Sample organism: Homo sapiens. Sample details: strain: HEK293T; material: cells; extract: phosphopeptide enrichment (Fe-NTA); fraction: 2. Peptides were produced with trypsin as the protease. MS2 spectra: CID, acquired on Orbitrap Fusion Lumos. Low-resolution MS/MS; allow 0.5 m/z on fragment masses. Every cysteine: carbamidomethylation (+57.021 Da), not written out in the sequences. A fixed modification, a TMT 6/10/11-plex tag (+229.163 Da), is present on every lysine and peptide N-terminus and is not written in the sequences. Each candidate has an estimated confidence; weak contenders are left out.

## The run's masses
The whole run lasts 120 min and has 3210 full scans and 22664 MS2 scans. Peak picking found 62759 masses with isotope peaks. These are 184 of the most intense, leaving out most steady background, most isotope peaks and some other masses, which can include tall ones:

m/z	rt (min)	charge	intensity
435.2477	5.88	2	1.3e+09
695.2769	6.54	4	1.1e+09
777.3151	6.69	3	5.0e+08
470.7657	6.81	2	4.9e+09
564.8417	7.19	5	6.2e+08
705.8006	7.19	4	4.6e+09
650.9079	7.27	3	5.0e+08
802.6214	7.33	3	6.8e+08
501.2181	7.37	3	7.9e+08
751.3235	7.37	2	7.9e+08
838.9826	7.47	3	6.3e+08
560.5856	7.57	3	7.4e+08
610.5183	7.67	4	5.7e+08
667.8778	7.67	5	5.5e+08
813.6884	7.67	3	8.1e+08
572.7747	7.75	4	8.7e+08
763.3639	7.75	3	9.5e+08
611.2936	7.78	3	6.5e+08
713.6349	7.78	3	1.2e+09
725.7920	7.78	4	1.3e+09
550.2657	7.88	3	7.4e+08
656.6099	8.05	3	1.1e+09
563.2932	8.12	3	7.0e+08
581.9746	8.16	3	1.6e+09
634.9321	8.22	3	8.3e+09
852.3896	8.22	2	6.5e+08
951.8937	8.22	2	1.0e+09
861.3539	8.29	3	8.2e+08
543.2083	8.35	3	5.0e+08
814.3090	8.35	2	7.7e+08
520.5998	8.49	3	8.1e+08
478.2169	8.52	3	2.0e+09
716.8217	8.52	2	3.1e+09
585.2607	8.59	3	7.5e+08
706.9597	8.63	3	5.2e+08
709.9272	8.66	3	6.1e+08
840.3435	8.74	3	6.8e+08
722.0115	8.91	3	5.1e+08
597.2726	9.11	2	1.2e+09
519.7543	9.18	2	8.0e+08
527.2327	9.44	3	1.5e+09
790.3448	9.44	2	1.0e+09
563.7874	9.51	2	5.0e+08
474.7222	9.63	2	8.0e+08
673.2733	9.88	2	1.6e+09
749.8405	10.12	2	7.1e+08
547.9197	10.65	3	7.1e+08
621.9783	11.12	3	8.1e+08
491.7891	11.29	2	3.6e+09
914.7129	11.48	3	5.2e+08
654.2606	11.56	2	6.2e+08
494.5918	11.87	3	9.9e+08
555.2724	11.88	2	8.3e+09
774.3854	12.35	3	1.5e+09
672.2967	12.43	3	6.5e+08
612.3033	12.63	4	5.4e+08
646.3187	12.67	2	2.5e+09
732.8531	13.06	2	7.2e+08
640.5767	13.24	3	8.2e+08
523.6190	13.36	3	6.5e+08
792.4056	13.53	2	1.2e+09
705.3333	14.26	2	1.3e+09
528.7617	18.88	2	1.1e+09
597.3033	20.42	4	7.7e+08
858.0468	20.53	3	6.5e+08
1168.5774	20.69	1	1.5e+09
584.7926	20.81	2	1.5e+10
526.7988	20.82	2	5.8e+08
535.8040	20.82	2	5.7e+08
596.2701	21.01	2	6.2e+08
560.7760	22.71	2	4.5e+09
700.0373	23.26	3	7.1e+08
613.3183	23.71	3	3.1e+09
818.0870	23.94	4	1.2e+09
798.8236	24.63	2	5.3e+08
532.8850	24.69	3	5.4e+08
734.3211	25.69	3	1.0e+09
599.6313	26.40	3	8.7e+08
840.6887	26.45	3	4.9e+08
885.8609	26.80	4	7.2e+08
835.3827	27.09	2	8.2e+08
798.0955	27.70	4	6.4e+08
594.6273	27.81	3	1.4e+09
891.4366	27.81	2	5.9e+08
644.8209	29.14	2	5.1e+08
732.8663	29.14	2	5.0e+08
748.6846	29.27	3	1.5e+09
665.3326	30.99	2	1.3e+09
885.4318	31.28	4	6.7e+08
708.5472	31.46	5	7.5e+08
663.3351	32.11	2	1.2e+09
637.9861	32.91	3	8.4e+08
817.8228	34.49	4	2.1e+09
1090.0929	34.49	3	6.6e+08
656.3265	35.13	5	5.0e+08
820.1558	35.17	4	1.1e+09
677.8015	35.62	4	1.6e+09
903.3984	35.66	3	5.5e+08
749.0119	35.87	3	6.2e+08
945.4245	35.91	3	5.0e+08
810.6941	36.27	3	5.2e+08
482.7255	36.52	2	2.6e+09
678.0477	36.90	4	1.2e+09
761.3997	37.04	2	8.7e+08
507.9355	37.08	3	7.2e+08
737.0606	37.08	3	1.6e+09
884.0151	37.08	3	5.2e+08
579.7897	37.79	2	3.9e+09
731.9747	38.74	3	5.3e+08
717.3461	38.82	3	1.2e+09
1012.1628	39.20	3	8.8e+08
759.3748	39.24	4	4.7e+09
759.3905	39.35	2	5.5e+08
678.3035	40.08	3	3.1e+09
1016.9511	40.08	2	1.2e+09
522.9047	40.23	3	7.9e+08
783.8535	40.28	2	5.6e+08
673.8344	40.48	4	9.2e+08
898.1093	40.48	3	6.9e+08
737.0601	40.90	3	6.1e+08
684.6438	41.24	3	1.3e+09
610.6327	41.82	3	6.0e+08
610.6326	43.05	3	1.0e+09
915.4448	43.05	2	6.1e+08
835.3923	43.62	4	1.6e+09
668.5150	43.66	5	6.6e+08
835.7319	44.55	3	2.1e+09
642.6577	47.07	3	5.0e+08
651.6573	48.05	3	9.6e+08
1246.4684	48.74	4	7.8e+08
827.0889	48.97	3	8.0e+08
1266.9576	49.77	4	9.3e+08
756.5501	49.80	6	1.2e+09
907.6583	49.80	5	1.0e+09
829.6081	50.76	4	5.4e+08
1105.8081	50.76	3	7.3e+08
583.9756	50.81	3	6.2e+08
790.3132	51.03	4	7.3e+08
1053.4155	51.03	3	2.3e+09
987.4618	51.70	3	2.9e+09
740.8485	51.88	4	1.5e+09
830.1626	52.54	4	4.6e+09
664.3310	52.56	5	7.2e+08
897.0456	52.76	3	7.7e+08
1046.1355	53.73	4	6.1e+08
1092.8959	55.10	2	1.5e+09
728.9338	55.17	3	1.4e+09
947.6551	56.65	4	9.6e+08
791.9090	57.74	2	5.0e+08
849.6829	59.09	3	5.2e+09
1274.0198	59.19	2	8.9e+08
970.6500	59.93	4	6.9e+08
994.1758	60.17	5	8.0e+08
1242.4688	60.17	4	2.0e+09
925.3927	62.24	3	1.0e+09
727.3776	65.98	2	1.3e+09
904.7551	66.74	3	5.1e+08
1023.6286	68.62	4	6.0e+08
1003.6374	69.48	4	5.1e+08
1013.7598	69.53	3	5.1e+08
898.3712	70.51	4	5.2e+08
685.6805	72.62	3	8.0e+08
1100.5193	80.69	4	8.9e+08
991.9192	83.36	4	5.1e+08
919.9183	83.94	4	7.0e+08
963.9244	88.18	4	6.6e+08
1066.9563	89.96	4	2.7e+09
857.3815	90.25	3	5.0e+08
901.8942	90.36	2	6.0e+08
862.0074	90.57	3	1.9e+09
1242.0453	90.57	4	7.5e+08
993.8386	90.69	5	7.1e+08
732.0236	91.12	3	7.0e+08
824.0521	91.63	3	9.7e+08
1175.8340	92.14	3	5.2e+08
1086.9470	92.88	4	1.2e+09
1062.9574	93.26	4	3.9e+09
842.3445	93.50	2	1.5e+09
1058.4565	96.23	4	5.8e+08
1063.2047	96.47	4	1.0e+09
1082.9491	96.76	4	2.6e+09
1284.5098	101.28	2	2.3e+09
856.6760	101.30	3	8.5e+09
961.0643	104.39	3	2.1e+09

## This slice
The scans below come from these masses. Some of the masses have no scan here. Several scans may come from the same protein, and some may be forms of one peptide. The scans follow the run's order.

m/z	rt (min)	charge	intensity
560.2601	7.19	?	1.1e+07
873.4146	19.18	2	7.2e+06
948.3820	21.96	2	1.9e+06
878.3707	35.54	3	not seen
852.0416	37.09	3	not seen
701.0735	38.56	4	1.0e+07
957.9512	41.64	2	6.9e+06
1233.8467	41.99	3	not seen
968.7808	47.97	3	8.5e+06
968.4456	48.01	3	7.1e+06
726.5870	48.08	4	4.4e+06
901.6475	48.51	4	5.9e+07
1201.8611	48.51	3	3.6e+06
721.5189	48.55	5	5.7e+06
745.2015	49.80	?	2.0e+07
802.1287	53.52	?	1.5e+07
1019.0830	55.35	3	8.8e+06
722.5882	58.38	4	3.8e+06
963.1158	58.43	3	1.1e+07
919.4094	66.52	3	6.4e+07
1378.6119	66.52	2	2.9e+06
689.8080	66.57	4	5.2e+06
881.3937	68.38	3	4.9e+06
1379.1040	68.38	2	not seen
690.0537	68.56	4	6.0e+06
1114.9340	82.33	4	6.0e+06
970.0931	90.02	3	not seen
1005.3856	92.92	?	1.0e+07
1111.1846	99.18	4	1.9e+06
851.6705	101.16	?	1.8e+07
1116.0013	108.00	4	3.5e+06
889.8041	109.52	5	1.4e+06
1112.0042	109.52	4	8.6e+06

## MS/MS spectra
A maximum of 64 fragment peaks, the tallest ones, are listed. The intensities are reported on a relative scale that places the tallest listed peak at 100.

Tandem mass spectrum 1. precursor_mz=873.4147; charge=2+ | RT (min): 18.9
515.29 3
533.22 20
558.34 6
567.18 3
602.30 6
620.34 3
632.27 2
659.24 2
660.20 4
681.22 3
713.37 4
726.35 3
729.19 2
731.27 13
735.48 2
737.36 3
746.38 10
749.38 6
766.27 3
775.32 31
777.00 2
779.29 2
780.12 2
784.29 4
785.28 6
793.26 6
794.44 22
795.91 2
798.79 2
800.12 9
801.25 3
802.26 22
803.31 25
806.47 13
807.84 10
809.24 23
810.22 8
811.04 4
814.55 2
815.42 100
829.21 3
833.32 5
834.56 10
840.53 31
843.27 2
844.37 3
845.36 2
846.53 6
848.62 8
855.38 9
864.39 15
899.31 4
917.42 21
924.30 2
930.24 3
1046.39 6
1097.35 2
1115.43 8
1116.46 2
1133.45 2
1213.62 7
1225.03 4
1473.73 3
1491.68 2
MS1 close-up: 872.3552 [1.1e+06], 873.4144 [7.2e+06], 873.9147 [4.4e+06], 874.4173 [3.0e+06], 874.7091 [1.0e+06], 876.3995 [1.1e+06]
Proposed sequence: TSDLRDEAS[+79.9663]SVTR (very weak); alternatively TSDLRDEASS[+79.9663]VTR (very weak); alternatively TSDLRDEASSVT[+79.9663]R (very weak); alternatively TS[+79.9663]DLRDEASSVTR (very weak)
Too few site-determining ions to place the modification firmly.
Source protein: Zinc finger CCCH domain-containing protein 18 (ZC3H18, Q86VM9)
Fragment ions (best match): {"829.21": "y_7", "1213.62": "y_10", "533.22": "b_3", "802.26": "b_5", "917.42": "b_6", "1046.39": "b_7", "602.30": "y_6-H3PO4", "731.27": "y_7-H3PO4", "846.53": "y_8-H3PO4", "1115.43": "y_10-H3PO4", "515.29": "b_3-H2O", "784.29": "b_5-H2O", "785.28": "b_5-NH3", "899.31": "b_6-H2O", "1473.73": "b_12-H3PO4", "737.36": "b_12-H3PO4++", "864.39": "prec-H2O++", "1116.46": "y_10-H3PO4 isotope"}

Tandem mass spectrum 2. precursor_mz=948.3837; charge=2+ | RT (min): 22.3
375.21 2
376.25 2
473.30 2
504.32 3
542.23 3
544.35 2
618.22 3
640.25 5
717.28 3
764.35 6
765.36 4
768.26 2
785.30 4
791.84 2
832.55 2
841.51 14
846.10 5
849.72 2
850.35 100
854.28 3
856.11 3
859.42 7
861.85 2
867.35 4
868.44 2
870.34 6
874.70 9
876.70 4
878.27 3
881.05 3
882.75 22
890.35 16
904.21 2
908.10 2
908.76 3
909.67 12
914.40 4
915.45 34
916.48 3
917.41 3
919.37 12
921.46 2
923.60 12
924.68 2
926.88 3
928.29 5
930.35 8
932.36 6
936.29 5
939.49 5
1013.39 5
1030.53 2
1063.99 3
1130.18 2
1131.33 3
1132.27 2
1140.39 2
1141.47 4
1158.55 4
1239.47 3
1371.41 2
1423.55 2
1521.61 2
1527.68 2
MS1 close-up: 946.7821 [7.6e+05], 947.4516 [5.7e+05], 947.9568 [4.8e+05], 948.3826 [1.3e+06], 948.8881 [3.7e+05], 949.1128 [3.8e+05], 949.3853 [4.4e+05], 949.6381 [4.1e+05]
Proposed sequence: S[+79.9663]QDQDS[+79.9663]EVNELSR (very strong)
Source protein: Zinc finger CCCH domain-containing protein 18 (ZC3H18, Q86VM9)
Fragment ions: {"375.21": "y_3", "504.32": "y_4", "618.22": "y_5", "717.28": "y_6", "1013.39": "y_8", "640.25": "b_3", "768.26": "b_4", "915.45": "y_8-H3PO4", "1030.53": "y_9-H3PO4", "1158.55": "y_10-H3PO4", "1239.47": "y_10-NH3", "542.23": "b_3-H3PO4", "785.30": "b_5-H3PO4", "1423.55": "b_10-H3PO4", "939.49": "prec-H2O++", "916.48": "y_8-H3PO4 isotope"}

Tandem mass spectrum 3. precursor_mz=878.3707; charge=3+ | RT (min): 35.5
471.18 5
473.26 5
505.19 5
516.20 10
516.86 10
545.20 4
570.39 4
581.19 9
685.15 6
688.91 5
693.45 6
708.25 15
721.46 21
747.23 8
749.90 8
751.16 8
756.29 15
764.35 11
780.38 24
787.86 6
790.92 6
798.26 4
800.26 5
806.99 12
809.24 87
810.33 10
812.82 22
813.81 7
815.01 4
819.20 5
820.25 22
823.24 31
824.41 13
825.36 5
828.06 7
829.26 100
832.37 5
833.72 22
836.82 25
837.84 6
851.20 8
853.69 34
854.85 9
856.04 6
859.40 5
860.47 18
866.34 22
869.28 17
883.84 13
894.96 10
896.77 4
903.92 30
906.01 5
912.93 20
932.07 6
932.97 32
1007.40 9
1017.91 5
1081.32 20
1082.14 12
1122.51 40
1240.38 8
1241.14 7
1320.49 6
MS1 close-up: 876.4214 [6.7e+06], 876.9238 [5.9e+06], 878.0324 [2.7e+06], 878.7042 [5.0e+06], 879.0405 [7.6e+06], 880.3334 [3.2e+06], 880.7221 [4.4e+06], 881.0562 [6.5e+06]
Proposed sequence: SEVYDPSDPTGSDSSAPGSS[+79.9663]PER (moderate); alternatively SEVYDPSDPTGSDSSAPGS[+79.9663]SPER (very weak)
Too few site-determining ions to place the modification firmly.
Source protein: PHD and RING finger domain-containing protein 1 (PHRF1, Q9P1Y6)
Fragment ions (best match): {"809.24": "y_7", "756.29": "y_15++", "906.01": "y_18++", "545.20": "b_3", "708.25": "b_4", "823.24": "b_5", "1007.40": "b_7", "1122.51": "b_8", "1320.49": "b_10", "833.72": "b_14++", "912.93": "b_16++", "869.28": "y_9-H3PO4", "903.92": "b_16-H2O++", "810.33": "y_7 isotope", "824.41": "b_5 isotope"}

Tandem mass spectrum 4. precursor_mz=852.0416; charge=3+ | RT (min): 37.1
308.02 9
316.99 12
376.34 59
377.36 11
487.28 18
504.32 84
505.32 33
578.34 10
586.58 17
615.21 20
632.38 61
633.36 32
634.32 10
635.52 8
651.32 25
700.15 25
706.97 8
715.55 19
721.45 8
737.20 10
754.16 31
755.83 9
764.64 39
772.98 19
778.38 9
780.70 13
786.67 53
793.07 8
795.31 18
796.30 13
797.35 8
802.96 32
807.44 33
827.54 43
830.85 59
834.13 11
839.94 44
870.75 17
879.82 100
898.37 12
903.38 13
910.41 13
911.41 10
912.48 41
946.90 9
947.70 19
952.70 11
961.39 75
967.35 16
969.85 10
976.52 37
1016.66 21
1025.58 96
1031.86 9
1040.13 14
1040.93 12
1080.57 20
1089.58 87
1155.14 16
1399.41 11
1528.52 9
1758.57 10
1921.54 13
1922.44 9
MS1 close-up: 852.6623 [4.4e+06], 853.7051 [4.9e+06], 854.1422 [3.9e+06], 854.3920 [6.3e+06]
Proposed sequence: GDNWYSEDEDTDTEEYK (weak); alternatively SEVYDPSDPTGSDSSAPGSSPER picked at isotope +1 (very weak)
More than one sequence is compatible with the scan.
Fragment ions (best match): {"376.34": "y_1", "898.37": "y_5", "615.21": "y_8++", "737.20": "y_10++", "879.82": "b_13++", "651.32": "y_3-NH3", "793.07": "y_11-H2O++", "377.36": "y_1 isotope"}

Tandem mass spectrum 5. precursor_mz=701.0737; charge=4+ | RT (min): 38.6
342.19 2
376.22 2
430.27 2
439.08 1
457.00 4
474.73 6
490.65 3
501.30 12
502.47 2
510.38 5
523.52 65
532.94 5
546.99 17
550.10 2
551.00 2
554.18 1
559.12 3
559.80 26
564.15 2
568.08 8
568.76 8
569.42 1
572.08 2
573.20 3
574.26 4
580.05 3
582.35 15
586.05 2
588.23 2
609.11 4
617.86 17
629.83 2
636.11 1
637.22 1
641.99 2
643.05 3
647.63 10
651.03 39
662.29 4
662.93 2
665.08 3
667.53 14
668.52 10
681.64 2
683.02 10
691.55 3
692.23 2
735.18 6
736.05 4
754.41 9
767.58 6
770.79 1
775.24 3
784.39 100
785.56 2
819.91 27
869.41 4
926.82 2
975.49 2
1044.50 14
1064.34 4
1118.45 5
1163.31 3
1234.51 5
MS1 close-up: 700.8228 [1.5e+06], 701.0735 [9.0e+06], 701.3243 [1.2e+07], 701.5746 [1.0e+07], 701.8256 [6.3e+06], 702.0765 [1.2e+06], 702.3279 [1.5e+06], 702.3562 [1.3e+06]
Proposed sequence: AEAPSS[+79.9663]PDVAPAGKEDS[+79.9663]PSASGR (weak); alternatively AEAPS[+79.9663]SPDVAPAGKEDS[+79.9663]PSASGR (very weak); alternatively AEAPSS[+79.9663]PDVAPAGKEDSPSAS[+79.9663]GR (very weak); alternatively AEAPSS[+79.9663]PDVAPAGKEDSPS[+79.9663]ASGR (very weak)
Too few site-determining ions to place the modification firmly.
Source protein: PHD and RING finger domain-containing protein 1 (PHRF1, Q9P1Y6)
Fragment ions (best match): {"574.26": "y_6", "784.39": "y_13++", "523.52": "y_13+++", "819.91": "y_14++", "546.99": "y_14+++", "869.41": "y_15++", "651.03": "y_17+++", "501.30": "b_3", "1064.34": "b_8", "582.35": "b_9++", "1234.51": "b_10", "667.53": "b_5-H2O", "754.41": "b_6-H3PO4", "568.76": "b_10-H3PO4++", "502.47": "b_3 isotope"}

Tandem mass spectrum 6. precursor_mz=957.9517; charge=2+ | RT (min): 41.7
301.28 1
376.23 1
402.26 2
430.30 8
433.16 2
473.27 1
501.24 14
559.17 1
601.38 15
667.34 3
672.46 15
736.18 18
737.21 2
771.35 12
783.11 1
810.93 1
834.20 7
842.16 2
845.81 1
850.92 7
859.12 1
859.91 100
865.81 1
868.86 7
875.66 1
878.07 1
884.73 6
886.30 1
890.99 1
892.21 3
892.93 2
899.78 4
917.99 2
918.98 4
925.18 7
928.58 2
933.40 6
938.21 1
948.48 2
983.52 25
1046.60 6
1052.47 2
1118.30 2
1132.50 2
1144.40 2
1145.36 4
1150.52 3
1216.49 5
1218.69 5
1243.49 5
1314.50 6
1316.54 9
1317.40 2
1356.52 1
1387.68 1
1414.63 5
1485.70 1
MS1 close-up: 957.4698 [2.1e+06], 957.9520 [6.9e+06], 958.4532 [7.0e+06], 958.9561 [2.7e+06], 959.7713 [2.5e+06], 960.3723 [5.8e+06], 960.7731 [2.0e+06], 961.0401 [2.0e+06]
Proposed sequence: AEAPS[+79.9663]S[+79.9663]PDVAPAGK (very strong)
Source protein: PHD and RING finger domain-containing protein 1 (PHRF1, Q9P1Y6)
Fragment ions: {"376.23": "y_1", "601.38": "y_4", "672.46": "y_5", "771.35": "y_6", "983.52": "y_8", "1150.52": "y_9", "1414.63": "y_11", "430.30": "b_2", "501.24": "b_3", "1144.40": "b_8", "1243.49": "b_9", "1314.50": "b_10", "1316.54": "y_11-H3PO4", "1387.68": "y_12-H3PO4", "667.34": "b_5-H3PO4", "1046.60": "b_8-H3PO4", "1145.36": "b_9-H3PO4", "1216.49": "b_10-H3PO4", "402.26": "a_2", "1317.40": "y_11-H3PO4 isotope"}

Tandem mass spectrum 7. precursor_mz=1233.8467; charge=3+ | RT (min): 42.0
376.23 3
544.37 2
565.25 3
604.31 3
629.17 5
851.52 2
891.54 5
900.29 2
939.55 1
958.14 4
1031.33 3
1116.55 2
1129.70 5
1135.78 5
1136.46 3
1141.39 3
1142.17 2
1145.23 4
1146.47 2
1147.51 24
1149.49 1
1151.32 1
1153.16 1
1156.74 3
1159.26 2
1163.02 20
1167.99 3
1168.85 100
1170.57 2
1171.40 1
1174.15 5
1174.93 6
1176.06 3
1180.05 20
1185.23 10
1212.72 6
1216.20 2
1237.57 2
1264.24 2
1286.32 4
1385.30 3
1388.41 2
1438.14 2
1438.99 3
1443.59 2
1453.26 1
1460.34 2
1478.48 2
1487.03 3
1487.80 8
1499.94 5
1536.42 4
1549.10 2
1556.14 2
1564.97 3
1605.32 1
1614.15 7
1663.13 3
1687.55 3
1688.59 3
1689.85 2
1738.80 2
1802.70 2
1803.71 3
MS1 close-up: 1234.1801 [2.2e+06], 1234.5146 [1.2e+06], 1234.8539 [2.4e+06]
Proposed sequence: M[+15.9949]HDGELEEQEEDDEKS[+79.9663]DS[+79.9663]EGGDLDK (strong)
Source protein: Midasin (MDN1, Q9NU22)
Fragment ions: {"376.23": "y_1", "604.31": "y_3", "565.25": "y_8++", "1536.42": "y_22++", "629.17": "b_3", "1443.59": "b_10", "1687.55": "b_12", "1802.70": "b_13", "1031.33": "y_8-H3PO4", "1185.23": "y_16-NH3++", "1487.03": "y_22-H3PO4++", "1385.30": "b_19-H3PO4++", "1499.94": "b_22-H3PO4++", "1688.59": "b_12 isotope", "1803.71": "b_13 isotope"}

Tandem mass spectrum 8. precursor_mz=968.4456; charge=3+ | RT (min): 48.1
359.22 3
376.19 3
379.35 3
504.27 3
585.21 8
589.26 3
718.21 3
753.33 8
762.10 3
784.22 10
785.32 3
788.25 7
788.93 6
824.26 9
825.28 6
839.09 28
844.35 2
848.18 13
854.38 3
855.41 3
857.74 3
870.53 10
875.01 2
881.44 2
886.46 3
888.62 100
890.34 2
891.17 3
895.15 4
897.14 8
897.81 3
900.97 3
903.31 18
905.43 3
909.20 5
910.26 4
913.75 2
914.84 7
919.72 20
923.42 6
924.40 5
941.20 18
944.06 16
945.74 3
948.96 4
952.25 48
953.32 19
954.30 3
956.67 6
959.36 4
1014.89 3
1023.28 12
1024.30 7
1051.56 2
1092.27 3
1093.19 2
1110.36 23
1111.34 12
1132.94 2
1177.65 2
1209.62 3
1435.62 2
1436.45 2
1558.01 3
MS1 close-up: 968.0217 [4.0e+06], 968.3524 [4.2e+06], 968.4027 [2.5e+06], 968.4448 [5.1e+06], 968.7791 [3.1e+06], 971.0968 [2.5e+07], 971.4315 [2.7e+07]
Proposed sequence: EPEPAAGPQAEESATVSAPAPM[+15.9949]S[+79.9663]PTR (strong); alternatively EPEPAAGPQAEESATVSAPAPM[+15.9949]SPT[+79.9663]R (very weak)
Too few site-determining ions to place the modification firmly.
Source protein: Sodium channel modifier 1 (SCNM1, Q9BWG6)
Fragment ions (best match): {"784.22": "y_6", "952.25": "y_8", "1023.28": "y_9", "1110.36": "y_10", "359.22": "b_1", "585.21": "b_3", "753.33": "b_5", "824.26": "b_6", "881.44": "b_7", "1177.65": "b_10", "1435.62": "b_12", "848.18": "b_15++", "897.14": "b_16++", "941.20": "b_17++", "854.38": "y_8-H3PO4", "1092.27": "y_10-H2O", "890.34": "y_17-H2O++", "788.25": "b_14-H2O++", "839.09": "b_15-H2O++", "888.62": "b_16-H2O++", "1051.56": "b_20-H2O++", "785.32": "y_6 isotope", "825.28": "b_6 isotope", "953.32": "y_8 isotope", "1024.30": "y_9 isotope", "1093.19": "y_10-H2O isotope", "1111.34": "y_10 isotope", "1436.45": "b_12 isotope"}

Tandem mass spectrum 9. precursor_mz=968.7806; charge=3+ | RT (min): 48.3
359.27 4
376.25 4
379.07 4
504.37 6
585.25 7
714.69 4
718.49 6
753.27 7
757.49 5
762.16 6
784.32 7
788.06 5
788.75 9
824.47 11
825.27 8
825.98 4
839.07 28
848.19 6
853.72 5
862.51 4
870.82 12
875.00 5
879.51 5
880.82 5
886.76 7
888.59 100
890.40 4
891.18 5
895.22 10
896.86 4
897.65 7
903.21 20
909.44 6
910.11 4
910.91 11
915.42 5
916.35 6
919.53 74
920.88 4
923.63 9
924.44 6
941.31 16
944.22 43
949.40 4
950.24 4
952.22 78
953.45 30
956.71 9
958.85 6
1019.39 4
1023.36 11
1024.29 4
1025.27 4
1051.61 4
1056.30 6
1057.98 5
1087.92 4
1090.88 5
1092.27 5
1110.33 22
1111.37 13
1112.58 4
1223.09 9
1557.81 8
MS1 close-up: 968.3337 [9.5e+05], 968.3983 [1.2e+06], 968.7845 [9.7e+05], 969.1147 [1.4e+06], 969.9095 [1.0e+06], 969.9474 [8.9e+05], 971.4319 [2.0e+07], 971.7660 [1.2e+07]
Proposed sequence: EPEPAAGPQAEESATVSAPAPM[+15.9949]S[+79.9663]PTR picked at isotope +1 (moderate); alternatively EPEPAAGPQAEESATVSAPAPM[+15.9949]SPT[+79.9663]R picked at isotope +1 (very weak)
Too few site-determining ions to place the modification firmly.
Source protein: Sodium channel modifier 1 (SCNM1, Q9BWG6)
Fragment ions (best match): {"784.32": "y_6", "952.22": "y_8", "1023.36": "y_9", "1110.33": "y_10", "359.27": "b_1", "585.25": "b_3", "753.27": "b_5", "824.47": "b_6", "941.31": "b_17++", "379.07": "y_7-H3PO4++", "1092.27": "y_10-H2O", "839.07": "b_15-H2O++", "888.59": "b_16-H2O++", "788.75": "b_14-H2O++ or b_14-NH3++", "1024.29": "y_9 isotope"}

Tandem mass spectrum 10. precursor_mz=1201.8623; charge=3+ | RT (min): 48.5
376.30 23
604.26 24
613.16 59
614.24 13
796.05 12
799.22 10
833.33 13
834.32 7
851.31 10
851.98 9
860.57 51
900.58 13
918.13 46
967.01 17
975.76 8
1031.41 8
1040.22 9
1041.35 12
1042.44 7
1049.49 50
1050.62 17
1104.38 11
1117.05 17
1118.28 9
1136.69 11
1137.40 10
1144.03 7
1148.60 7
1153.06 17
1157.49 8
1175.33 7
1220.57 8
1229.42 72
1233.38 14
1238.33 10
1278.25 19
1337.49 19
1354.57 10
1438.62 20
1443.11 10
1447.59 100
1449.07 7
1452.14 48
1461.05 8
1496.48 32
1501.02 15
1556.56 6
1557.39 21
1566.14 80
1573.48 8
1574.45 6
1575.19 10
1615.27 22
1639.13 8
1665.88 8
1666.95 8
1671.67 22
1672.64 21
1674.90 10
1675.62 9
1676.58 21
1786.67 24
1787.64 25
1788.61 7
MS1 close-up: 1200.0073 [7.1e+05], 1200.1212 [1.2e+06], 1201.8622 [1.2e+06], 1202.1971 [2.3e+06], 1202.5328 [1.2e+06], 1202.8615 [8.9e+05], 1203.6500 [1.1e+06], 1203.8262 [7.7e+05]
Proposed sequence: MHDGELEEQEEDDEKS[+79.9663]DSEGGDLDK (strong); alternatively MHDGELEEQEEDDEKSDS[+79.9663]EGGDLDK (very weak)
Too few site-determining ions to place the modification firmly.
Source protein: Midasin (MDN1, Q9NU22)
Fragment ions (best match): {"376.30": "y_1", "604.26": "y_3", "833.33": "y_6", "1049.49": "y_8", "967.01": "y_13++", "1496.48": "y_22++", "613.16": "b_3", "799.22": "b_5", "1041.35": "b_7", "1556.56": "b_11", "1671.67": "b_12", "1786.67": "b_13", "1137.40": "b_15++", "1220.57": "b_16++", "1278.25": "b_17++", "1443.11": "b_21++", "1501.02": "b_22++", "1557.39": "b_23++", "1031.41": "y_8-H2O", "796.05": "y_11-H3PO4++", "860.57": "y_12-H3PO4++", "900.58": "y_12-H2O++", "918.13": "y_13-H3PO4++", "975.76": "y_14-H3PO4++", "1040.22": "y_15-H3PO4++", "1104.38": "y_16-H3PO4++", "1354.57": "y_20-H3PO4++", "1447.59": "y_22-H3PO4++", "1229.42": "b_17-H3PO4++", "1566.14": "b_24-H3PO4++", "1337.49": "b_19-H3PO4++ or y_19-H2O++", "614.24": "b_3 isotope", "834.32": "y_6 isotope", "1042.44": "b_7 isotope", "1050.62": "y_8 isotope", "1672.64": "b_12 isotope", "1787.64": "b_13 isotope"}

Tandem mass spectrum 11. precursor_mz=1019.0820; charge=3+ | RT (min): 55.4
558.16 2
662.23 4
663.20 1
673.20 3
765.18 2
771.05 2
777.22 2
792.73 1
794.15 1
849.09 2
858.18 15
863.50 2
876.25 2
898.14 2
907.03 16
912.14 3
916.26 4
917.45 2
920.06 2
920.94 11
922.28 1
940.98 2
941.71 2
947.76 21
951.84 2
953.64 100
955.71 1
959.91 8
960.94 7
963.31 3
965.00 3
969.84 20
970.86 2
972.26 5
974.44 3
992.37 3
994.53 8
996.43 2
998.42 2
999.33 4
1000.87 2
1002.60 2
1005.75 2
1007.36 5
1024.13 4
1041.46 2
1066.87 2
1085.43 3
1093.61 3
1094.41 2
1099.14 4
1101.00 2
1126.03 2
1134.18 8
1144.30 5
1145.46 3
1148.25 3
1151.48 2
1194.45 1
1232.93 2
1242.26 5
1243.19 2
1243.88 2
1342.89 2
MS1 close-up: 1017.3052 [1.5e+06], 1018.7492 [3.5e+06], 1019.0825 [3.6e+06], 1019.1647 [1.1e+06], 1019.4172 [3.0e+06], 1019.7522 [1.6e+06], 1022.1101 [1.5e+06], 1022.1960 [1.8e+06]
Proposed sequence: DS[+79.9663]GSDQDLDGAGVRAS[+79.9663]DLEDEESAAR picked at isotope +1 (weak); alternatively DSGS[+79.9663]DQDLDGAGVRAS[+79.9663]DLEDEESAAR picked at isotope +1 (very weak)
Too few site-determining ions to place the modification firmly.
Source protein: Zinc finger CCCH domain-containing protein 18 (ZC3H18, Q86VM9)
Fragment ions (best match): {"662.23": "y_6", "777.22": "y_7", "907.03": "y_17++", "1242.26": "b_9", "858.18": "y_17-H3PO4++", "1093.61": "y_21-H3PO4++", "673.20": "b_5-H3PO4", "916.26": "b_7-H3PO4", "1144.30": "b_9-H3PO4", "969.84": "b_17-H3PO4++", "663.20": "y_6 isotope", "917.45": "b_7-H3PO4 isotope", "1145.46": "b_9-H3PO4 isotope", "1243.19": "b_9 isotope"}

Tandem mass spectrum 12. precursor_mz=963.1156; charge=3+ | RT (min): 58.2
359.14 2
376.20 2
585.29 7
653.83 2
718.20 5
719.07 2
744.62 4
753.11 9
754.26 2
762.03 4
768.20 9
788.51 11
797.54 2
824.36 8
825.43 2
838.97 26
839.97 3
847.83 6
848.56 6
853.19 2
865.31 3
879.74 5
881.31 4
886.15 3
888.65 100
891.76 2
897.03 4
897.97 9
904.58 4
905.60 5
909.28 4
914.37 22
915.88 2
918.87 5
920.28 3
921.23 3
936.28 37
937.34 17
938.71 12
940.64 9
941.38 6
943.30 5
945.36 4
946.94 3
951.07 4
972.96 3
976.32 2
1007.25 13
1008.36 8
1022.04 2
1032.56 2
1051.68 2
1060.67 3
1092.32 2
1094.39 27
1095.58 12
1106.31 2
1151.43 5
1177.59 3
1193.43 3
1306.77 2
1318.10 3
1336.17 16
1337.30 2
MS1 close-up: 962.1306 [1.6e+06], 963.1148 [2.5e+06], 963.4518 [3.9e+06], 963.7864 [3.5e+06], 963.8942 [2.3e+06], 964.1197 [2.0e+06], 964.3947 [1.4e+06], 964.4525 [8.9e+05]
Compared with scan 8, the neutral mass is about 15.99 Da lighter. Shared peaks include scan 8's b_1, b_3, b_6, b_7 and b_10. Moved by the same mass: that scan's y_6 to 768.20, y_8 to 936.28, y_9 to 1007.25, y_10 to 1094.39.
Proposed sequence: EPEPAAGPQAEESATVSAPAPMS[+79.9663]PTR (strong); alternatively EPEPAAGPQAEESATVSAPAPMSPT[+79.9663]R (very weak)
Too few site-determining ions to place the modification firmly.
Source protein: Sodium channel modifier 1 (SCNM1, Q9BWG6)
Fragment ions (best match): {"768.20": "y_6", "936.28": "y_8", "1007.25": "y_9", "1094.39": "y_10", "1193.43": "y_11", "359.14": "b_1", "585.29": "b_3", "824.36": "b_6", "881.31": "b_7", "1177.59": "b_10", "940.64": "b_17++", "909.28": "y_9-H3PO4", "788.51": "b_14-H2O++", "888.65": "b_16-H2O++", "753.11": "b_5 or b_13-H2O++", "838.97": "b_15-H2O++ or y_7", "825.43": "b_6 isotope", "937.34": "y_8 isotope", "1008.36": "y_9 isotope", "1095.58": "y_10 isotope"}

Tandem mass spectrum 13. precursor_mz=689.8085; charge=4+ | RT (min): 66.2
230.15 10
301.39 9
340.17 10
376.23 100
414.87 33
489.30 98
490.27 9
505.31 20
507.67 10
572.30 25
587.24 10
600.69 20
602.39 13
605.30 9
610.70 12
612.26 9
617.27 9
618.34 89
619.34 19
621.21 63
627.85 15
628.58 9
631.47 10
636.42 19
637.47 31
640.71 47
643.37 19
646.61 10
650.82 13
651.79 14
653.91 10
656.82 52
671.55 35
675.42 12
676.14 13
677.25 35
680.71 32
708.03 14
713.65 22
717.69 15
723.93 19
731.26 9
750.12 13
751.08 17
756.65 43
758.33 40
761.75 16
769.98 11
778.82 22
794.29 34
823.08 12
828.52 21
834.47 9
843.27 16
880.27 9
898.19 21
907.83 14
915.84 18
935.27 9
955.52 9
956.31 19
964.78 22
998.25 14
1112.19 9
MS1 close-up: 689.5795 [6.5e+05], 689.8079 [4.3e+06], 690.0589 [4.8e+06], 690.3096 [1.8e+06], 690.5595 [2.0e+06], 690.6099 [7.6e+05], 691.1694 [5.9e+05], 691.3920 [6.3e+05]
Proposed sequence: NGGEDT[+79.9663]DNEEGEEENPLEIK (very strong)
Source protein: Midasin (MDN1, Q9NU22)
Fragment ions: {"376.23": "y_1", "489.30": "y_2", "618.34": "y_3", "731.26": "y_4", "828.52": "y_5", "414.87": "y_5++", "758.33": "y_11++", "823.08": "y_12++", "880.27": "y_13++", "587.24": "b_4", "998.25": "b_7", "1112.19": "b_8", "778.82": "b_12++", "843.27": "b_13++", "907.83": "b_14++", "769.98": "b_12-H2O++", "794.29": "b_13-H3PO4++", "834.47": "b_13-H2O++", "915.84": "b_15-H3PO4++", "964.78": "b_15++ or b_16-H3PO4++", "490.27": "y_2 isotope", "619.34": "y_3 isotope"}

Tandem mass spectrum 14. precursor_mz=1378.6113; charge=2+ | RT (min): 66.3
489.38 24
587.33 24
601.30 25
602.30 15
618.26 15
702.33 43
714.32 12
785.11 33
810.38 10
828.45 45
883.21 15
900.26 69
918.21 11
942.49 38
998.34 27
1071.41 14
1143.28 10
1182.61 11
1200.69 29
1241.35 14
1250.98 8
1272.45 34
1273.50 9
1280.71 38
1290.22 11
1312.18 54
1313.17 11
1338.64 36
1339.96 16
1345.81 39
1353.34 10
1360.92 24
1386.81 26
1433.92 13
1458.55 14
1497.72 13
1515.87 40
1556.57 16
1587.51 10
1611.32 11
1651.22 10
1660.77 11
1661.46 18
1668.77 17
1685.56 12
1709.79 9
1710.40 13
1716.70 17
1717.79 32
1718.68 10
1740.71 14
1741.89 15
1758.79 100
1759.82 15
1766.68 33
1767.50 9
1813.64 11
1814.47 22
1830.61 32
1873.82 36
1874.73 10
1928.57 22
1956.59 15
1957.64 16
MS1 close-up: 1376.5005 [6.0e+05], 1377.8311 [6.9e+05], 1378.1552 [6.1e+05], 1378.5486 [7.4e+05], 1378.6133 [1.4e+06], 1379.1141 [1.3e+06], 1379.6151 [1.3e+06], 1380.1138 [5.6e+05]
The same neutral mass as scan 13, in a different charge state and at about the same time. Shared peaks include that scan's b_4, b_7, y_2, y_3 and y_5.
Proposed sequence: NGGEDT[+79.9663]DNEEGEEENPLEIK (very strong)
Source protein: Midasin (MDN1, Q9NU22)
Fragment ions: {"489.38": "y_2", "618.26": "y_3", "828.45": "y_5", "942.49": "y_6", "1071.41": "y_7", "1200.69": "y_8", "1386.81": "y_10", "1515.87": "y_11", "1758.79": "y_13", "1873.82": "y_14", "587.33": "b_4", "702.33": "b_5", "883.21": "b_6", "998.34": "b_7", "1241.35": "b_9", "1556.57": "b_12", "1685.56": "b_13", "1814.47": "b_14", "1928.57": "b_15", "601.30": "y_3-NH3", "1182.61": "y_8-H2O", "1497.72": "y_11-H2O", "785.11": "b_6-H3PO4", "900.26": "b_7-H3PO4", "1143.28": "b_9-H3PO4", "1272.45": "b_10-H3PO4", "1353.34": "b_10-NH3", "1458.55": "b_12-H3PO4", "1587.51": "b_13-H3PO4", "1716.70": "b_14-H3PO4", "1830.61": "b_15-H3PO4", "1273.50": "b_10-H3PO4 isotope", "1759.82": "y_13 isotope", "1874.73": "y_14 isotope"}

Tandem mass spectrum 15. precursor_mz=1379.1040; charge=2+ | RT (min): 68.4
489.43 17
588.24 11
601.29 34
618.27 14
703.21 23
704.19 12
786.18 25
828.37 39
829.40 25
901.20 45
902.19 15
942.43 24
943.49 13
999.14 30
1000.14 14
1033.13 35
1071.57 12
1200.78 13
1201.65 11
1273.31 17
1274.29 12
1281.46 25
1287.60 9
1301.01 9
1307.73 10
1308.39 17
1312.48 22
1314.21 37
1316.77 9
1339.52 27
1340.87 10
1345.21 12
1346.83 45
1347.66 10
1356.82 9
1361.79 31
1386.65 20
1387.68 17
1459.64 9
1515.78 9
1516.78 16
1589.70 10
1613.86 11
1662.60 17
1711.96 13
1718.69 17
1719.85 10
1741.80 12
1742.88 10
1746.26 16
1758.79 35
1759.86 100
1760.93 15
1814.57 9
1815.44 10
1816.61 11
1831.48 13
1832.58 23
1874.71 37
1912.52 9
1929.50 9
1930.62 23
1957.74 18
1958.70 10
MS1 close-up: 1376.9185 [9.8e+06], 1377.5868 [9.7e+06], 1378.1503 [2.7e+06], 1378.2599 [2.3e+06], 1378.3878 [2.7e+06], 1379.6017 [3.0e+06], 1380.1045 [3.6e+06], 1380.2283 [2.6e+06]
Against scan 14, the neutral mass is about 0.99 Da heavier. Recurring here: scan 14's y_3, y_5, y_6, y_7, y_10, y_11 and y_13.
Proposed sequence: N[+0.9840]GGEDT[+79.9663]DNEEGEEENPLEIK (strong)
Source protein: Midasin (MDN1, Q9NU22)
Fragment ions: {"618.27": "y_3", "828.37": "y_5", "942.43": "y_6", "1071.57": "y_7", "1386.65": "y_10", "1515.78": "y_11", "1758.79": "y_13", "588.24": "b_4", "703.21": "b_5", "999.14": "b_7", "1929.50": "b_15", "601.29": "y_3-NH3", "1312.48": "y_9-NH3", "786.18": "b_6-H3PO4", "901.20": "b_7-H3PO4", "1273.31": "b_10-H3PO4", "1912.52": "b_15-NH3", "704.19": "b_5 isotope", "829.40": "y_5 isotope", "902.19": "b_7-H3PO4 isotope", "943.49": "y_6 isotope", "1000.14": "b_7 isotope", "1274.29": "b_10-H3PO4 isotope", "1387.68": "y_10 isotope"}

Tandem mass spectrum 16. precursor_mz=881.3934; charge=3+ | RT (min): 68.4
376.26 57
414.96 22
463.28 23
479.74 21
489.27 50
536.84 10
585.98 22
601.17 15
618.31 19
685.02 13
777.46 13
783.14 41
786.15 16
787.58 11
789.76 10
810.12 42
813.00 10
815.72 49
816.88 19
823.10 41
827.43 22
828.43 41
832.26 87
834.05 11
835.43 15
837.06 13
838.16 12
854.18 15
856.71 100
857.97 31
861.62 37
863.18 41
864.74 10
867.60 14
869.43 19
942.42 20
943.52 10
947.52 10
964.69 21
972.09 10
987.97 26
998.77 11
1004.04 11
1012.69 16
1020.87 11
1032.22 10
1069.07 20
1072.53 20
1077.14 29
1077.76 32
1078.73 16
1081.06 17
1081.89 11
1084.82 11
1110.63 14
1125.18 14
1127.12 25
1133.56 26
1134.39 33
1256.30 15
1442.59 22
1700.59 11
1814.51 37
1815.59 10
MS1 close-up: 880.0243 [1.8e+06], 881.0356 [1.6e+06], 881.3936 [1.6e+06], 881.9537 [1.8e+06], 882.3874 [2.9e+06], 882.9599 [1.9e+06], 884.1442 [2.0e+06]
Against scan 13, this peptide measures about 114.05 Da lighter. The peaks in common include scan 13's y_1, y_2, y_3, y_5, y_5++ and y_12++.
Proposed sequence: GGEDT[+79.9663]DNEEGEEENPLEIK (very strong)
Source protein: Midasin (MDN1, Q9NU22)
Fragment ions: {"376.26": "y_1", "489.27": "y_2", "618.31": "y_3", "828.43": "y_5", "414.96": "y_5++", "942.42": "y_6", "823.10": "y_12++", "1256.30": "b_9", "1442.59": "b_11", "1700.59": "b_13", "1814.51": "b_14", "1012.69": "b_16++", "1077.76": "b_17++", "1134.39": "b_18++", "685.02": "y_10-H2O++", "777.46": "b_12-H2O++", "947.52": "b_15-H2O++", "1004.04": "b_16-H2O++", "1084.82": "b_18-H3PO4++", "786.15": "b_12++ or b_6-H3PO4", "943.52": "y_6 isotope", "1815.59": "b_14 isotope"}

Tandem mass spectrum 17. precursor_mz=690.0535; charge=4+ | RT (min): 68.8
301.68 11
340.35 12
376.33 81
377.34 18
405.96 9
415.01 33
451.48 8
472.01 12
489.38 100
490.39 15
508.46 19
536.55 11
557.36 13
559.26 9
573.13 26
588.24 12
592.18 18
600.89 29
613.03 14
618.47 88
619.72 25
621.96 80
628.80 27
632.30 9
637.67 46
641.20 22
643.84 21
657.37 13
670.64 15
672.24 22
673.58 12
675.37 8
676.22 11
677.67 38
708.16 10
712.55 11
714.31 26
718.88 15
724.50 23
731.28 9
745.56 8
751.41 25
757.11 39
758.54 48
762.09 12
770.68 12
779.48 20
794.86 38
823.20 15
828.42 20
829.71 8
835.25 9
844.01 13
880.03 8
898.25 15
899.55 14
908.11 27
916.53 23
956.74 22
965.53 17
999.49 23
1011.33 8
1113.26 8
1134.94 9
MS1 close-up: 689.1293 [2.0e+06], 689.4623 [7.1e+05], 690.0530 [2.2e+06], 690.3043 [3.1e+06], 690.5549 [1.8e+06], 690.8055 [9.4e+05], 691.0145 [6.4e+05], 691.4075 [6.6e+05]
Same neutral mass as scan 15, in a different charge state and at about the same time. Shared peaks include scan 15's b_4, b_7 and y_3.
Proposed sequence: N[+0.9840]GGEDT[+79.9663]DNEEGEEENPLEIK (strong)
Source protein: Midasin (MDN1, Q9NU22)
Fragment ions: {"376.33": "y_1", "489.38": "y_2", "618.47": "y_3", "415.01": "y_5++", "472.01": "y_6++", "536.55": "y_7++", "600.89": "y_8++", "758.54": "y_11++", "823.20": "y_12++", "880.03": "y_13++", "588.24": "b_4", "999.49": "b_7", "621.96": "b_9++", "779.48": "b_12++", "844.01": "b_13++", "965.53": "b_15++", "1134.94": "b_18++", "637.67": "b_10-H3PO4++", "794.86": "b_13-H3PO4++", "899.55": "b_14-H2O++", "916.53": "b_15-H3PO4++", "675.37": "a_5", "377.34": "y_1 isotope", "490.39": "y_2 isotope"}

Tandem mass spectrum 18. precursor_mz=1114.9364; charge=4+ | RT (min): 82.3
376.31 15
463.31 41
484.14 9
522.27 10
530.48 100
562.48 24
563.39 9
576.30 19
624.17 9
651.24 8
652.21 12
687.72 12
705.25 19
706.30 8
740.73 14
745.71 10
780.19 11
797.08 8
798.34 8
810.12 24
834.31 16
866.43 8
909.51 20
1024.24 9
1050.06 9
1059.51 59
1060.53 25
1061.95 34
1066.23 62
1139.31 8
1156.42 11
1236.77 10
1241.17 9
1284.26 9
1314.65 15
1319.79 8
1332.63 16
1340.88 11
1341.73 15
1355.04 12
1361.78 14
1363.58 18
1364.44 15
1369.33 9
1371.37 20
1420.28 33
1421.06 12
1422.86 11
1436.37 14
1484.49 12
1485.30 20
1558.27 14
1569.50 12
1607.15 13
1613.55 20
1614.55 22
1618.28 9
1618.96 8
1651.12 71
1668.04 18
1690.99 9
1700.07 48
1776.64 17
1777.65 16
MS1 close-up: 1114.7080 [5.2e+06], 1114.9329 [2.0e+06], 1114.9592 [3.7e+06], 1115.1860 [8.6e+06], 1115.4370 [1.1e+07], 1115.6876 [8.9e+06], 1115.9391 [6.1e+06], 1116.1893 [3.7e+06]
Proposed sequence: EYEEEDDDDDEYDS[+79.9663]EM[+15.9949]EDFIEDEGEPQEEISK (very strong)
Source protein: Protein SPT2 homolog (SPTY2D1, Q68D10)
Fragment ions: {"376.31": "y_1", "463.31": "y_2", "576.30": "y_3", "705.25": "y_4", "834.31": "y_5", "1059.51": "y_7", "530.48": "y_7++", "810.12": "y_12++", "866.43": "y_13++", "1061.95": "y_16++", "1340.88": "y_20++", "1422.86": "y_21++", "522.27": "b_2", "651.24": "b_3", "780.19": "b_4", "1024.24": "b_6", "1139.31": "b_7", "1369.33": "b_9", "1613.55": "b_11", "1776.64": "b_12", "1363.58": "b_19++", "1420.28": "b_20++", "1700.07": "b_25++", "1241.17": "b_18-H3PO4++", "1314.65": "b_19-H3PO4++", "1484.49": "b_10 or b_21++", "706.30": "y_4 isotope", "1060.53": "y_7 isotope", "1614.55": "b_11 isotope", "1777.65": "b_12 isotope"}

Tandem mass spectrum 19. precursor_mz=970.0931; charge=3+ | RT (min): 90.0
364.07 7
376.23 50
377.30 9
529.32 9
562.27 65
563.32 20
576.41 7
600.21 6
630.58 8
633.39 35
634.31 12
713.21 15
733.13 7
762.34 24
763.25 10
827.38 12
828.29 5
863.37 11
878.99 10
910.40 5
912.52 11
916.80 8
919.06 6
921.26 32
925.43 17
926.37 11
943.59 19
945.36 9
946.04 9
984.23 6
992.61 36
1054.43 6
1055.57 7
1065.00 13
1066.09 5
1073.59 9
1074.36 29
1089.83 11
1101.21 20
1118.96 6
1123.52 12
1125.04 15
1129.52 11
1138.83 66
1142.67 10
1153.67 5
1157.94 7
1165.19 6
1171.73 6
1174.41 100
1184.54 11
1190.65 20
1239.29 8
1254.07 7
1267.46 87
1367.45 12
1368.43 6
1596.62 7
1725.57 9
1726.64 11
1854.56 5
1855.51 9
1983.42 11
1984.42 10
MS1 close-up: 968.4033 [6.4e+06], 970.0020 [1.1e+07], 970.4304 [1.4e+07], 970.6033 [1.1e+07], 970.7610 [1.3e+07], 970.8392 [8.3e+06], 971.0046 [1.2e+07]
Proposed sequence: ALDALNT[+79.9663]DDENDEEEYEAWK (very strong)
Source protein: Microfibrillar-associated protein 1 (MFAP1, P55081)
Fragment ions: {"376.23": "y_1", "562.27": "y_2", "633.39": "y_3", "762.34": "y_4", "925.43": "y_5", "1054.43": "y_6", "1190.65": "y_17++", "529.32": "b_3", "600.21": "b_4", "827.38": "b_6", "1123.52": "b_8", "1367.45": "b_10", "1596.62": "b_12", "1725.57": "b_13", "863.37": "b_13++", "1854.56": "b_14", "992.61": "b_15++", "1074.36": "b_16++", "1138.83": "b_17++", "1174.41": "b_18++", "1267.46": "b_19++", "910.40": "b_7-H3PO4", "878.99": "b_14-H3PO4++", "943.59": "b_15-H3PO4++", "1065.00": "b_16-H2O++", "1129.52": "b_17-H2O++", "1125.04": "b_18-H3PO4++", "377.30": "y_1 isotope", "563.32": "y_2 isotope", "634.31": "y_3 isotope", "763.25": "y_4 isotope", "828.29": "b_6 isotope", "926.37": "y_5 isotope", "1368.43": "b_10 isotope", "1726.64": "b_13 isotope"}

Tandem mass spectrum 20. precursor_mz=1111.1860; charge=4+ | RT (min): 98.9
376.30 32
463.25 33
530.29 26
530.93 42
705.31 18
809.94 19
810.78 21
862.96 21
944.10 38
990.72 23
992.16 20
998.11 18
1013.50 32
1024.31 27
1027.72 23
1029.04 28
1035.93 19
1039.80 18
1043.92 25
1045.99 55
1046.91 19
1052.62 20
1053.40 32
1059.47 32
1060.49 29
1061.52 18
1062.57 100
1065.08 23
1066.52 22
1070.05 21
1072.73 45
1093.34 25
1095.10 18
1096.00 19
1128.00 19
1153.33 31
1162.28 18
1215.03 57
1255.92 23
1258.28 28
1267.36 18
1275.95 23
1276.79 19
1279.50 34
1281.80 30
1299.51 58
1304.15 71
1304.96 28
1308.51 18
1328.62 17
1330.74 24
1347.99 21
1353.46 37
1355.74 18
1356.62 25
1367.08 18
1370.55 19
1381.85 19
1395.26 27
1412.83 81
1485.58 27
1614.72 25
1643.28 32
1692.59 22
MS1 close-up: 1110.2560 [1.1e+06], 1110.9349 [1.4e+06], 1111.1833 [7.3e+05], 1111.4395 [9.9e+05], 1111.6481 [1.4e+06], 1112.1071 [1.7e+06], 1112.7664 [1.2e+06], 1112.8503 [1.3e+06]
Proposed sequence: EYEEEDDDDDEYDS[+79.9663]EMEDFIEDEGEPQEEISK picked at isotope +1 (weak); alternatively EYEEEDDDDDEY[+79.9663]DSEMEDFIEDEGEPQEEISK picked at isotope +1 (very weak); alternatively EY[+79.9663]EEEDDDDDEYDSEMEDFIEDEGEPQEEISK picked at isotope +1 (very weak)
Too few site-determining ions to place the modification firmly.
Source protein: Protein SPT2 homolog (SPTY2D1, Q68D10)
Fragment ions (best match): {"376.30": "y_1", "463.25": "y_2", "705.31": "y_4", "1059.47": "y_7", "530.29": "y_7++", "809.94": "y_12++", "1275.95": "y_19++", "1024.31": "b_6", "1281.80": "b_18++", "1355.74": "b_19++", "1356.62": "y_10-H2O"}

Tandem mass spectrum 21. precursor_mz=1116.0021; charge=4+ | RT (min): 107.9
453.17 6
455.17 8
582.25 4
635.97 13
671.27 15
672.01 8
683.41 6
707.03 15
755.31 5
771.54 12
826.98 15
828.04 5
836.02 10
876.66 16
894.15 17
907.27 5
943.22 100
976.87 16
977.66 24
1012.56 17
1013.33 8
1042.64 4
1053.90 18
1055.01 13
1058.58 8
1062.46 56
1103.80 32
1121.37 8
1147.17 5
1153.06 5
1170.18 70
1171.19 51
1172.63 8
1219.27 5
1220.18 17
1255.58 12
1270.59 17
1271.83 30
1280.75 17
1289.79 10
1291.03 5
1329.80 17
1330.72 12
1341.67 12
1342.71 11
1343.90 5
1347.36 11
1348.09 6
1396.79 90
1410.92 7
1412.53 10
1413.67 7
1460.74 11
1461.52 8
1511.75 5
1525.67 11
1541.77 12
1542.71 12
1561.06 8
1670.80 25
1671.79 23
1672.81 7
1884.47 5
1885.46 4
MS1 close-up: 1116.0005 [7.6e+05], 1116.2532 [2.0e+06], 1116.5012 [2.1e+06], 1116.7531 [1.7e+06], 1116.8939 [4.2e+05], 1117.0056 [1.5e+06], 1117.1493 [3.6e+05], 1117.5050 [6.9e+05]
Proposed sequence: LGLGIDEDEVAAEEPNAAVPDEIPPLEGDEDAS[+79.9663]RM[+15.9949]EEVD (strong)
Source protein: Heat shock protein HSP 90-beta (HSP90AB1, P08238)
Fragment ions: {"1147.17": "y_9", "1884.47": "y_16", "1170.18": "y_20++", "1219.27": "y_21++", "1460.74": "y_26++", "1561.06": "y_28++", "683.41": "b_5", "1042.64": "b_8", "1270.59": "b_10", "635.97": "b_10++", "1341.67": "b_11", "671.27": "b_11++", "1412.53": "b_12", "707.03": "b_12++", "1541.77": "b_13", "771.54": "b_13++", "1670.80": "b_14", "836.02": "b_14++", "1012.56": "b_18++", "1062.46": "b_19++", "1511.75": "y_28-H3PO4++", "894.15": "y_16-H3PO4++ or y_15++", "943.22": "y_16++ or y_7-H2O", "1347.36": "y_24++ or y_25-H3PO4++", "1342.71": "b_11 isotope", "1413.67": "b_12 isotope", "1542.71": "b_13 isotope", "1671.79": "b_14 isotope", "1885.46": "y_16 isotope"}

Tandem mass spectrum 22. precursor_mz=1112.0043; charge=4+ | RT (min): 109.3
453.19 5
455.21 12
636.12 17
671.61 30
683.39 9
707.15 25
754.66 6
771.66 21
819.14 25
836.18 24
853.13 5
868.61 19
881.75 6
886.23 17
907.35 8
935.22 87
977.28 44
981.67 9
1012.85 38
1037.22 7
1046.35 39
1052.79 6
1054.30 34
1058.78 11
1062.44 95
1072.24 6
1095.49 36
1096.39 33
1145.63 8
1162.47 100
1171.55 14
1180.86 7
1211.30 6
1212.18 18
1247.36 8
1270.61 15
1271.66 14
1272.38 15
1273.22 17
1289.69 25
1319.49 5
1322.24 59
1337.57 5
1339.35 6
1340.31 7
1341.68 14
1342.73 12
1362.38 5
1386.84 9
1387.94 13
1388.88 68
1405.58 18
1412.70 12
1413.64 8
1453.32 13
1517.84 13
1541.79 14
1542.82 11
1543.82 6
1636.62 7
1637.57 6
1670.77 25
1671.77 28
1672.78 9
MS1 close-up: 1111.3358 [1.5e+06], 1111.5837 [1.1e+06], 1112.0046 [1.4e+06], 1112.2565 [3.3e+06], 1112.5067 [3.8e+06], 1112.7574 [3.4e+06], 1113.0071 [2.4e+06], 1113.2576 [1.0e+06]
Relative to scan 21, this peptide measures about 15.99 Da lighter. Recurring here: scan 21's b_11++, b_12, b_12++, b_13, b_13++, b_14, b_14++ and b_19++.
Proposed sequence: LGLGIDEDEVAAEEPNAAVPDEIPPLEGDEDAS[+79.9663]RMEEVD (strong)
Source protein: Heat shock protein HSP 90-beta (HSP90AB1, P08238)
Fragment ions: {"935.22": "y_16++", "1247.36": "y_22++", "1387.94": "y_25++", "683.39": "b_5", "1171.55": "b_9", "1270.61": "b_10", "636.12": "b_10++", "1341.68": "b_11", "671.61": "b_11++", "1412.70": "b_12", "707.15": "b_12++", "1541.79": "b_13", "771.66": "b_13++", "1670.77": "b_14", "836.18": "b_14++", "977.28": "b_17++", "1062.44": "b_19++", "1337.57": "b_24++", "886.23": "y_16-H3PO4++ or y_15++", "1271.66": "b_10 isotope", "1342.73": "b_11 isotope", "1413.64": "b_12 isotope", "1542.82": "b_13 isotope", "1671.77": "b_14 isotope"}

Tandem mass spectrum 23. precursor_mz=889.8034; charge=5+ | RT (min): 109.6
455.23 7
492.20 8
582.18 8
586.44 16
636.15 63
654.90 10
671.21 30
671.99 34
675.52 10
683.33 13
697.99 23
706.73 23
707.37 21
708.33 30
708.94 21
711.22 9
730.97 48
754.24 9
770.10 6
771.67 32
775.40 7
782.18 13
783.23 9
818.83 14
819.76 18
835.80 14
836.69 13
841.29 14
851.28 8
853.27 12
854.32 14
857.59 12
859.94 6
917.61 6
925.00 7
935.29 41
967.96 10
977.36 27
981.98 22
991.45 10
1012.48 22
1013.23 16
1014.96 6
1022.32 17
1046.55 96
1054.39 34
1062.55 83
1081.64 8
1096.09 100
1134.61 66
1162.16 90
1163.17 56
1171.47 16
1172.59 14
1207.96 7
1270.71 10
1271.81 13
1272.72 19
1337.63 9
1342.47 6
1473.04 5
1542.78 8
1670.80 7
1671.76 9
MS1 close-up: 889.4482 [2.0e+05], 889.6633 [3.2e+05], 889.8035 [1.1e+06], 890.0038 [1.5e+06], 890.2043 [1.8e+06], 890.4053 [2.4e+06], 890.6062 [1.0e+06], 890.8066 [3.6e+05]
The same neutral mass as scan 22, in a different charge state and at about the same time. Shared peaks include that scan's b_5, b_9, b_10, b_13++, b_14, b_24++ and y_16++.
Proposed sequence: LGLGIDEDEVAAEEPNAAVPDEIPPLEGDEDAS[+79.9663]RMEEVD (weak)
Source protein: Heat shock protein HSP 90-beta (HSP90AB1, P08238), if the peptide is right
Fragment ions: {"935.29": "y_16++", "991.45": "y_17++", "1162.16": "y_20++", "683.33": "b_5", "1171.47": "b_9", "586.44": "b_9++", "1270.71": "b_10", "771.67": "b_13++", "1670.80": "b_14", "1337.63": "b_24++", "1172.59": "b_9 isotope", "1671.76": "b_14 isotope"}

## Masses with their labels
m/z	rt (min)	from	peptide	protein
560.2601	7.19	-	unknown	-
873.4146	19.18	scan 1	TSDLRDEAS[+79.9663]SVTR (site uncertain)	ZC3H18
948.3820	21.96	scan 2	S[+79.9663]QDQDS[+79.9663]EVNELSR	ZC3H18
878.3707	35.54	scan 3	SEVYDPSDPTGSDSSAPGSS[+79.9663]PER (site uncertain)	PHRF1
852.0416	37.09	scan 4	GDNWYSEDEDTDTEEYK (only a guess)	-
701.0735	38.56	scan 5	AEAPSS[+79.9663]PDVAPAGKEDS[+79.9663]PSASGR (site uncertain)	PHRF1
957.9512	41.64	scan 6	AEAPS[+79.9663]S[+79.9663]PDVAPAGK	PHRF1
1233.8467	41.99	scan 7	M[+15.9949]HDGELEEQEEDDEKS[+79.9663]DS[+79.9663]EGGDLDK	MDN1
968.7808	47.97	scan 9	EPEPAAGPQAEESATVSAPAPM[+15.9949]S[+79.9663]PTR picked at isotope +1 (site uncertain)	SCNM1
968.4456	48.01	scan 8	EPEPAAGPQAEESATVSAPAPM[+15.9949]S[+79.9663]PTR (site uncertain)	SCNM1
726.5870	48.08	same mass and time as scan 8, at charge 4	EPEPAAGPQAEESATVSAPAPM[+15.9949]S[+79.9663]PTR (site uncertain)	SCNM1
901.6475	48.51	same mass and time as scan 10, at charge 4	MHDGELEEQEEDDEKS[+79.9663]DSEGGDLDK (site uncertain)	MDN1
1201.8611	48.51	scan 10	MHDGELEEQEEDDEKS[+79.9663]DSEGGDLDK (site uncertain)	MDN1
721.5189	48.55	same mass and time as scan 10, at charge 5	MHDGELEEQEEDDEKS[+79.9663]DSEGGDLDK (site uncertain)	MDN1
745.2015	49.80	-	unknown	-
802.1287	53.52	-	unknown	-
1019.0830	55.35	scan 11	DS[+79.9663]GSDQDLDGAGVRAS[+79.9663]DLEDEESAAR picked at isotope +1 (site uncertain)	ZC3H18
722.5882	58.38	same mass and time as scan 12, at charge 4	EPEPAAGPQAEESATVSAPAPMS[+79.9663]PTR (site uncertain)	SCNM1
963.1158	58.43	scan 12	EPEPAAGPQAEESATVSAPAPMS[+79.9663]PTR (site uncertain)	SCNM1
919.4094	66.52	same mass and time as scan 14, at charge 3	NGGEDT[+79.9663]DNEEGEEENPLEIK	MDN1
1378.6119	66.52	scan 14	NGGEDT[+79.9663]DNEEGEEENPLEIK	MDN1
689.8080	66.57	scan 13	NGGEDT[+79.9663]DNEEGEEENPLEIK	MDN1
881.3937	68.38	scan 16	GGEDT[+79.9663]DNEEGEEENPLEIK	MDN1
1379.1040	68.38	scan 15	N[+0.9840]GGEDT[+79.9663]DNEEGEEENPLEIK	MDN1
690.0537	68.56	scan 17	N[+0.9840]GGEDT[+79.9663]DNEEGEEENPLEIK	MDN1
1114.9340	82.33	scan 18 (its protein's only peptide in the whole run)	EYEEEDDDDDEYDS[+79.9663]EM[+15.9949]EDFIEDEGEPQEEISK	SPTY2D1 (rests on one peptide)
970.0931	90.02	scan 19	ALDALNT[+79.9663]DDENDEEEYEAWK	MFAP1
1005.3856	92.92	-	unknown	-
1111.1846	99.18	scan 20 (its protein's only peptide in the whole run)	EYEEEDDDDDEYDS[+79.9663]EMEDFIEDEGEPQEEISK picked at isotope +1 (site uncertain)	SPTY2D1 (rests on one peptide)
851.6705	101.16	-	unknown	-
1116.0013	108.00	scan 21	LGLGIDEDEVAAEEPNAAVPDEIPPLEGDEDAS[+79.9663]RM[+15.9949]EEVD	HSP90AB1
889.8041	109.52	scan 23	LGLGIDEDEVAAEEPNAAVPDEIPPLEGDEDAS[+79.9663]RMEEVD (uncertain)	HSP90AB1, if the peptide is right
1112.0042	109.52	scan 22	LGLGIDEDEVAAEEPNAAVPDEIPPLEGDEDAS[+79.9663]RMEEVD	HSP90AB1

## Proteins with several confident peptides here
- Scans 1, 2 and 11: 3 peptides of Zinc finger CCCH domain-containing protein 18 (ZC3H18, Q86VM9). These scans cover residues 31-56, 78-90 and 109-121 of its 953 residues.
- Scans 3, 5 and 6: 3 peptides of PHD and RING finger domain-containing protein 1 (PHRF1, Q9P1Y6). These scans cover residues 827-849 and 1355-1377 of its 1649 residues.
- Scans 7, 10, 13, 14, 15, 16 and 17: 3 peptides of Midasin (MDN1, Q9NU22). These scans cover residues 4737-4761 and 4893-4912 of its 5596 residues.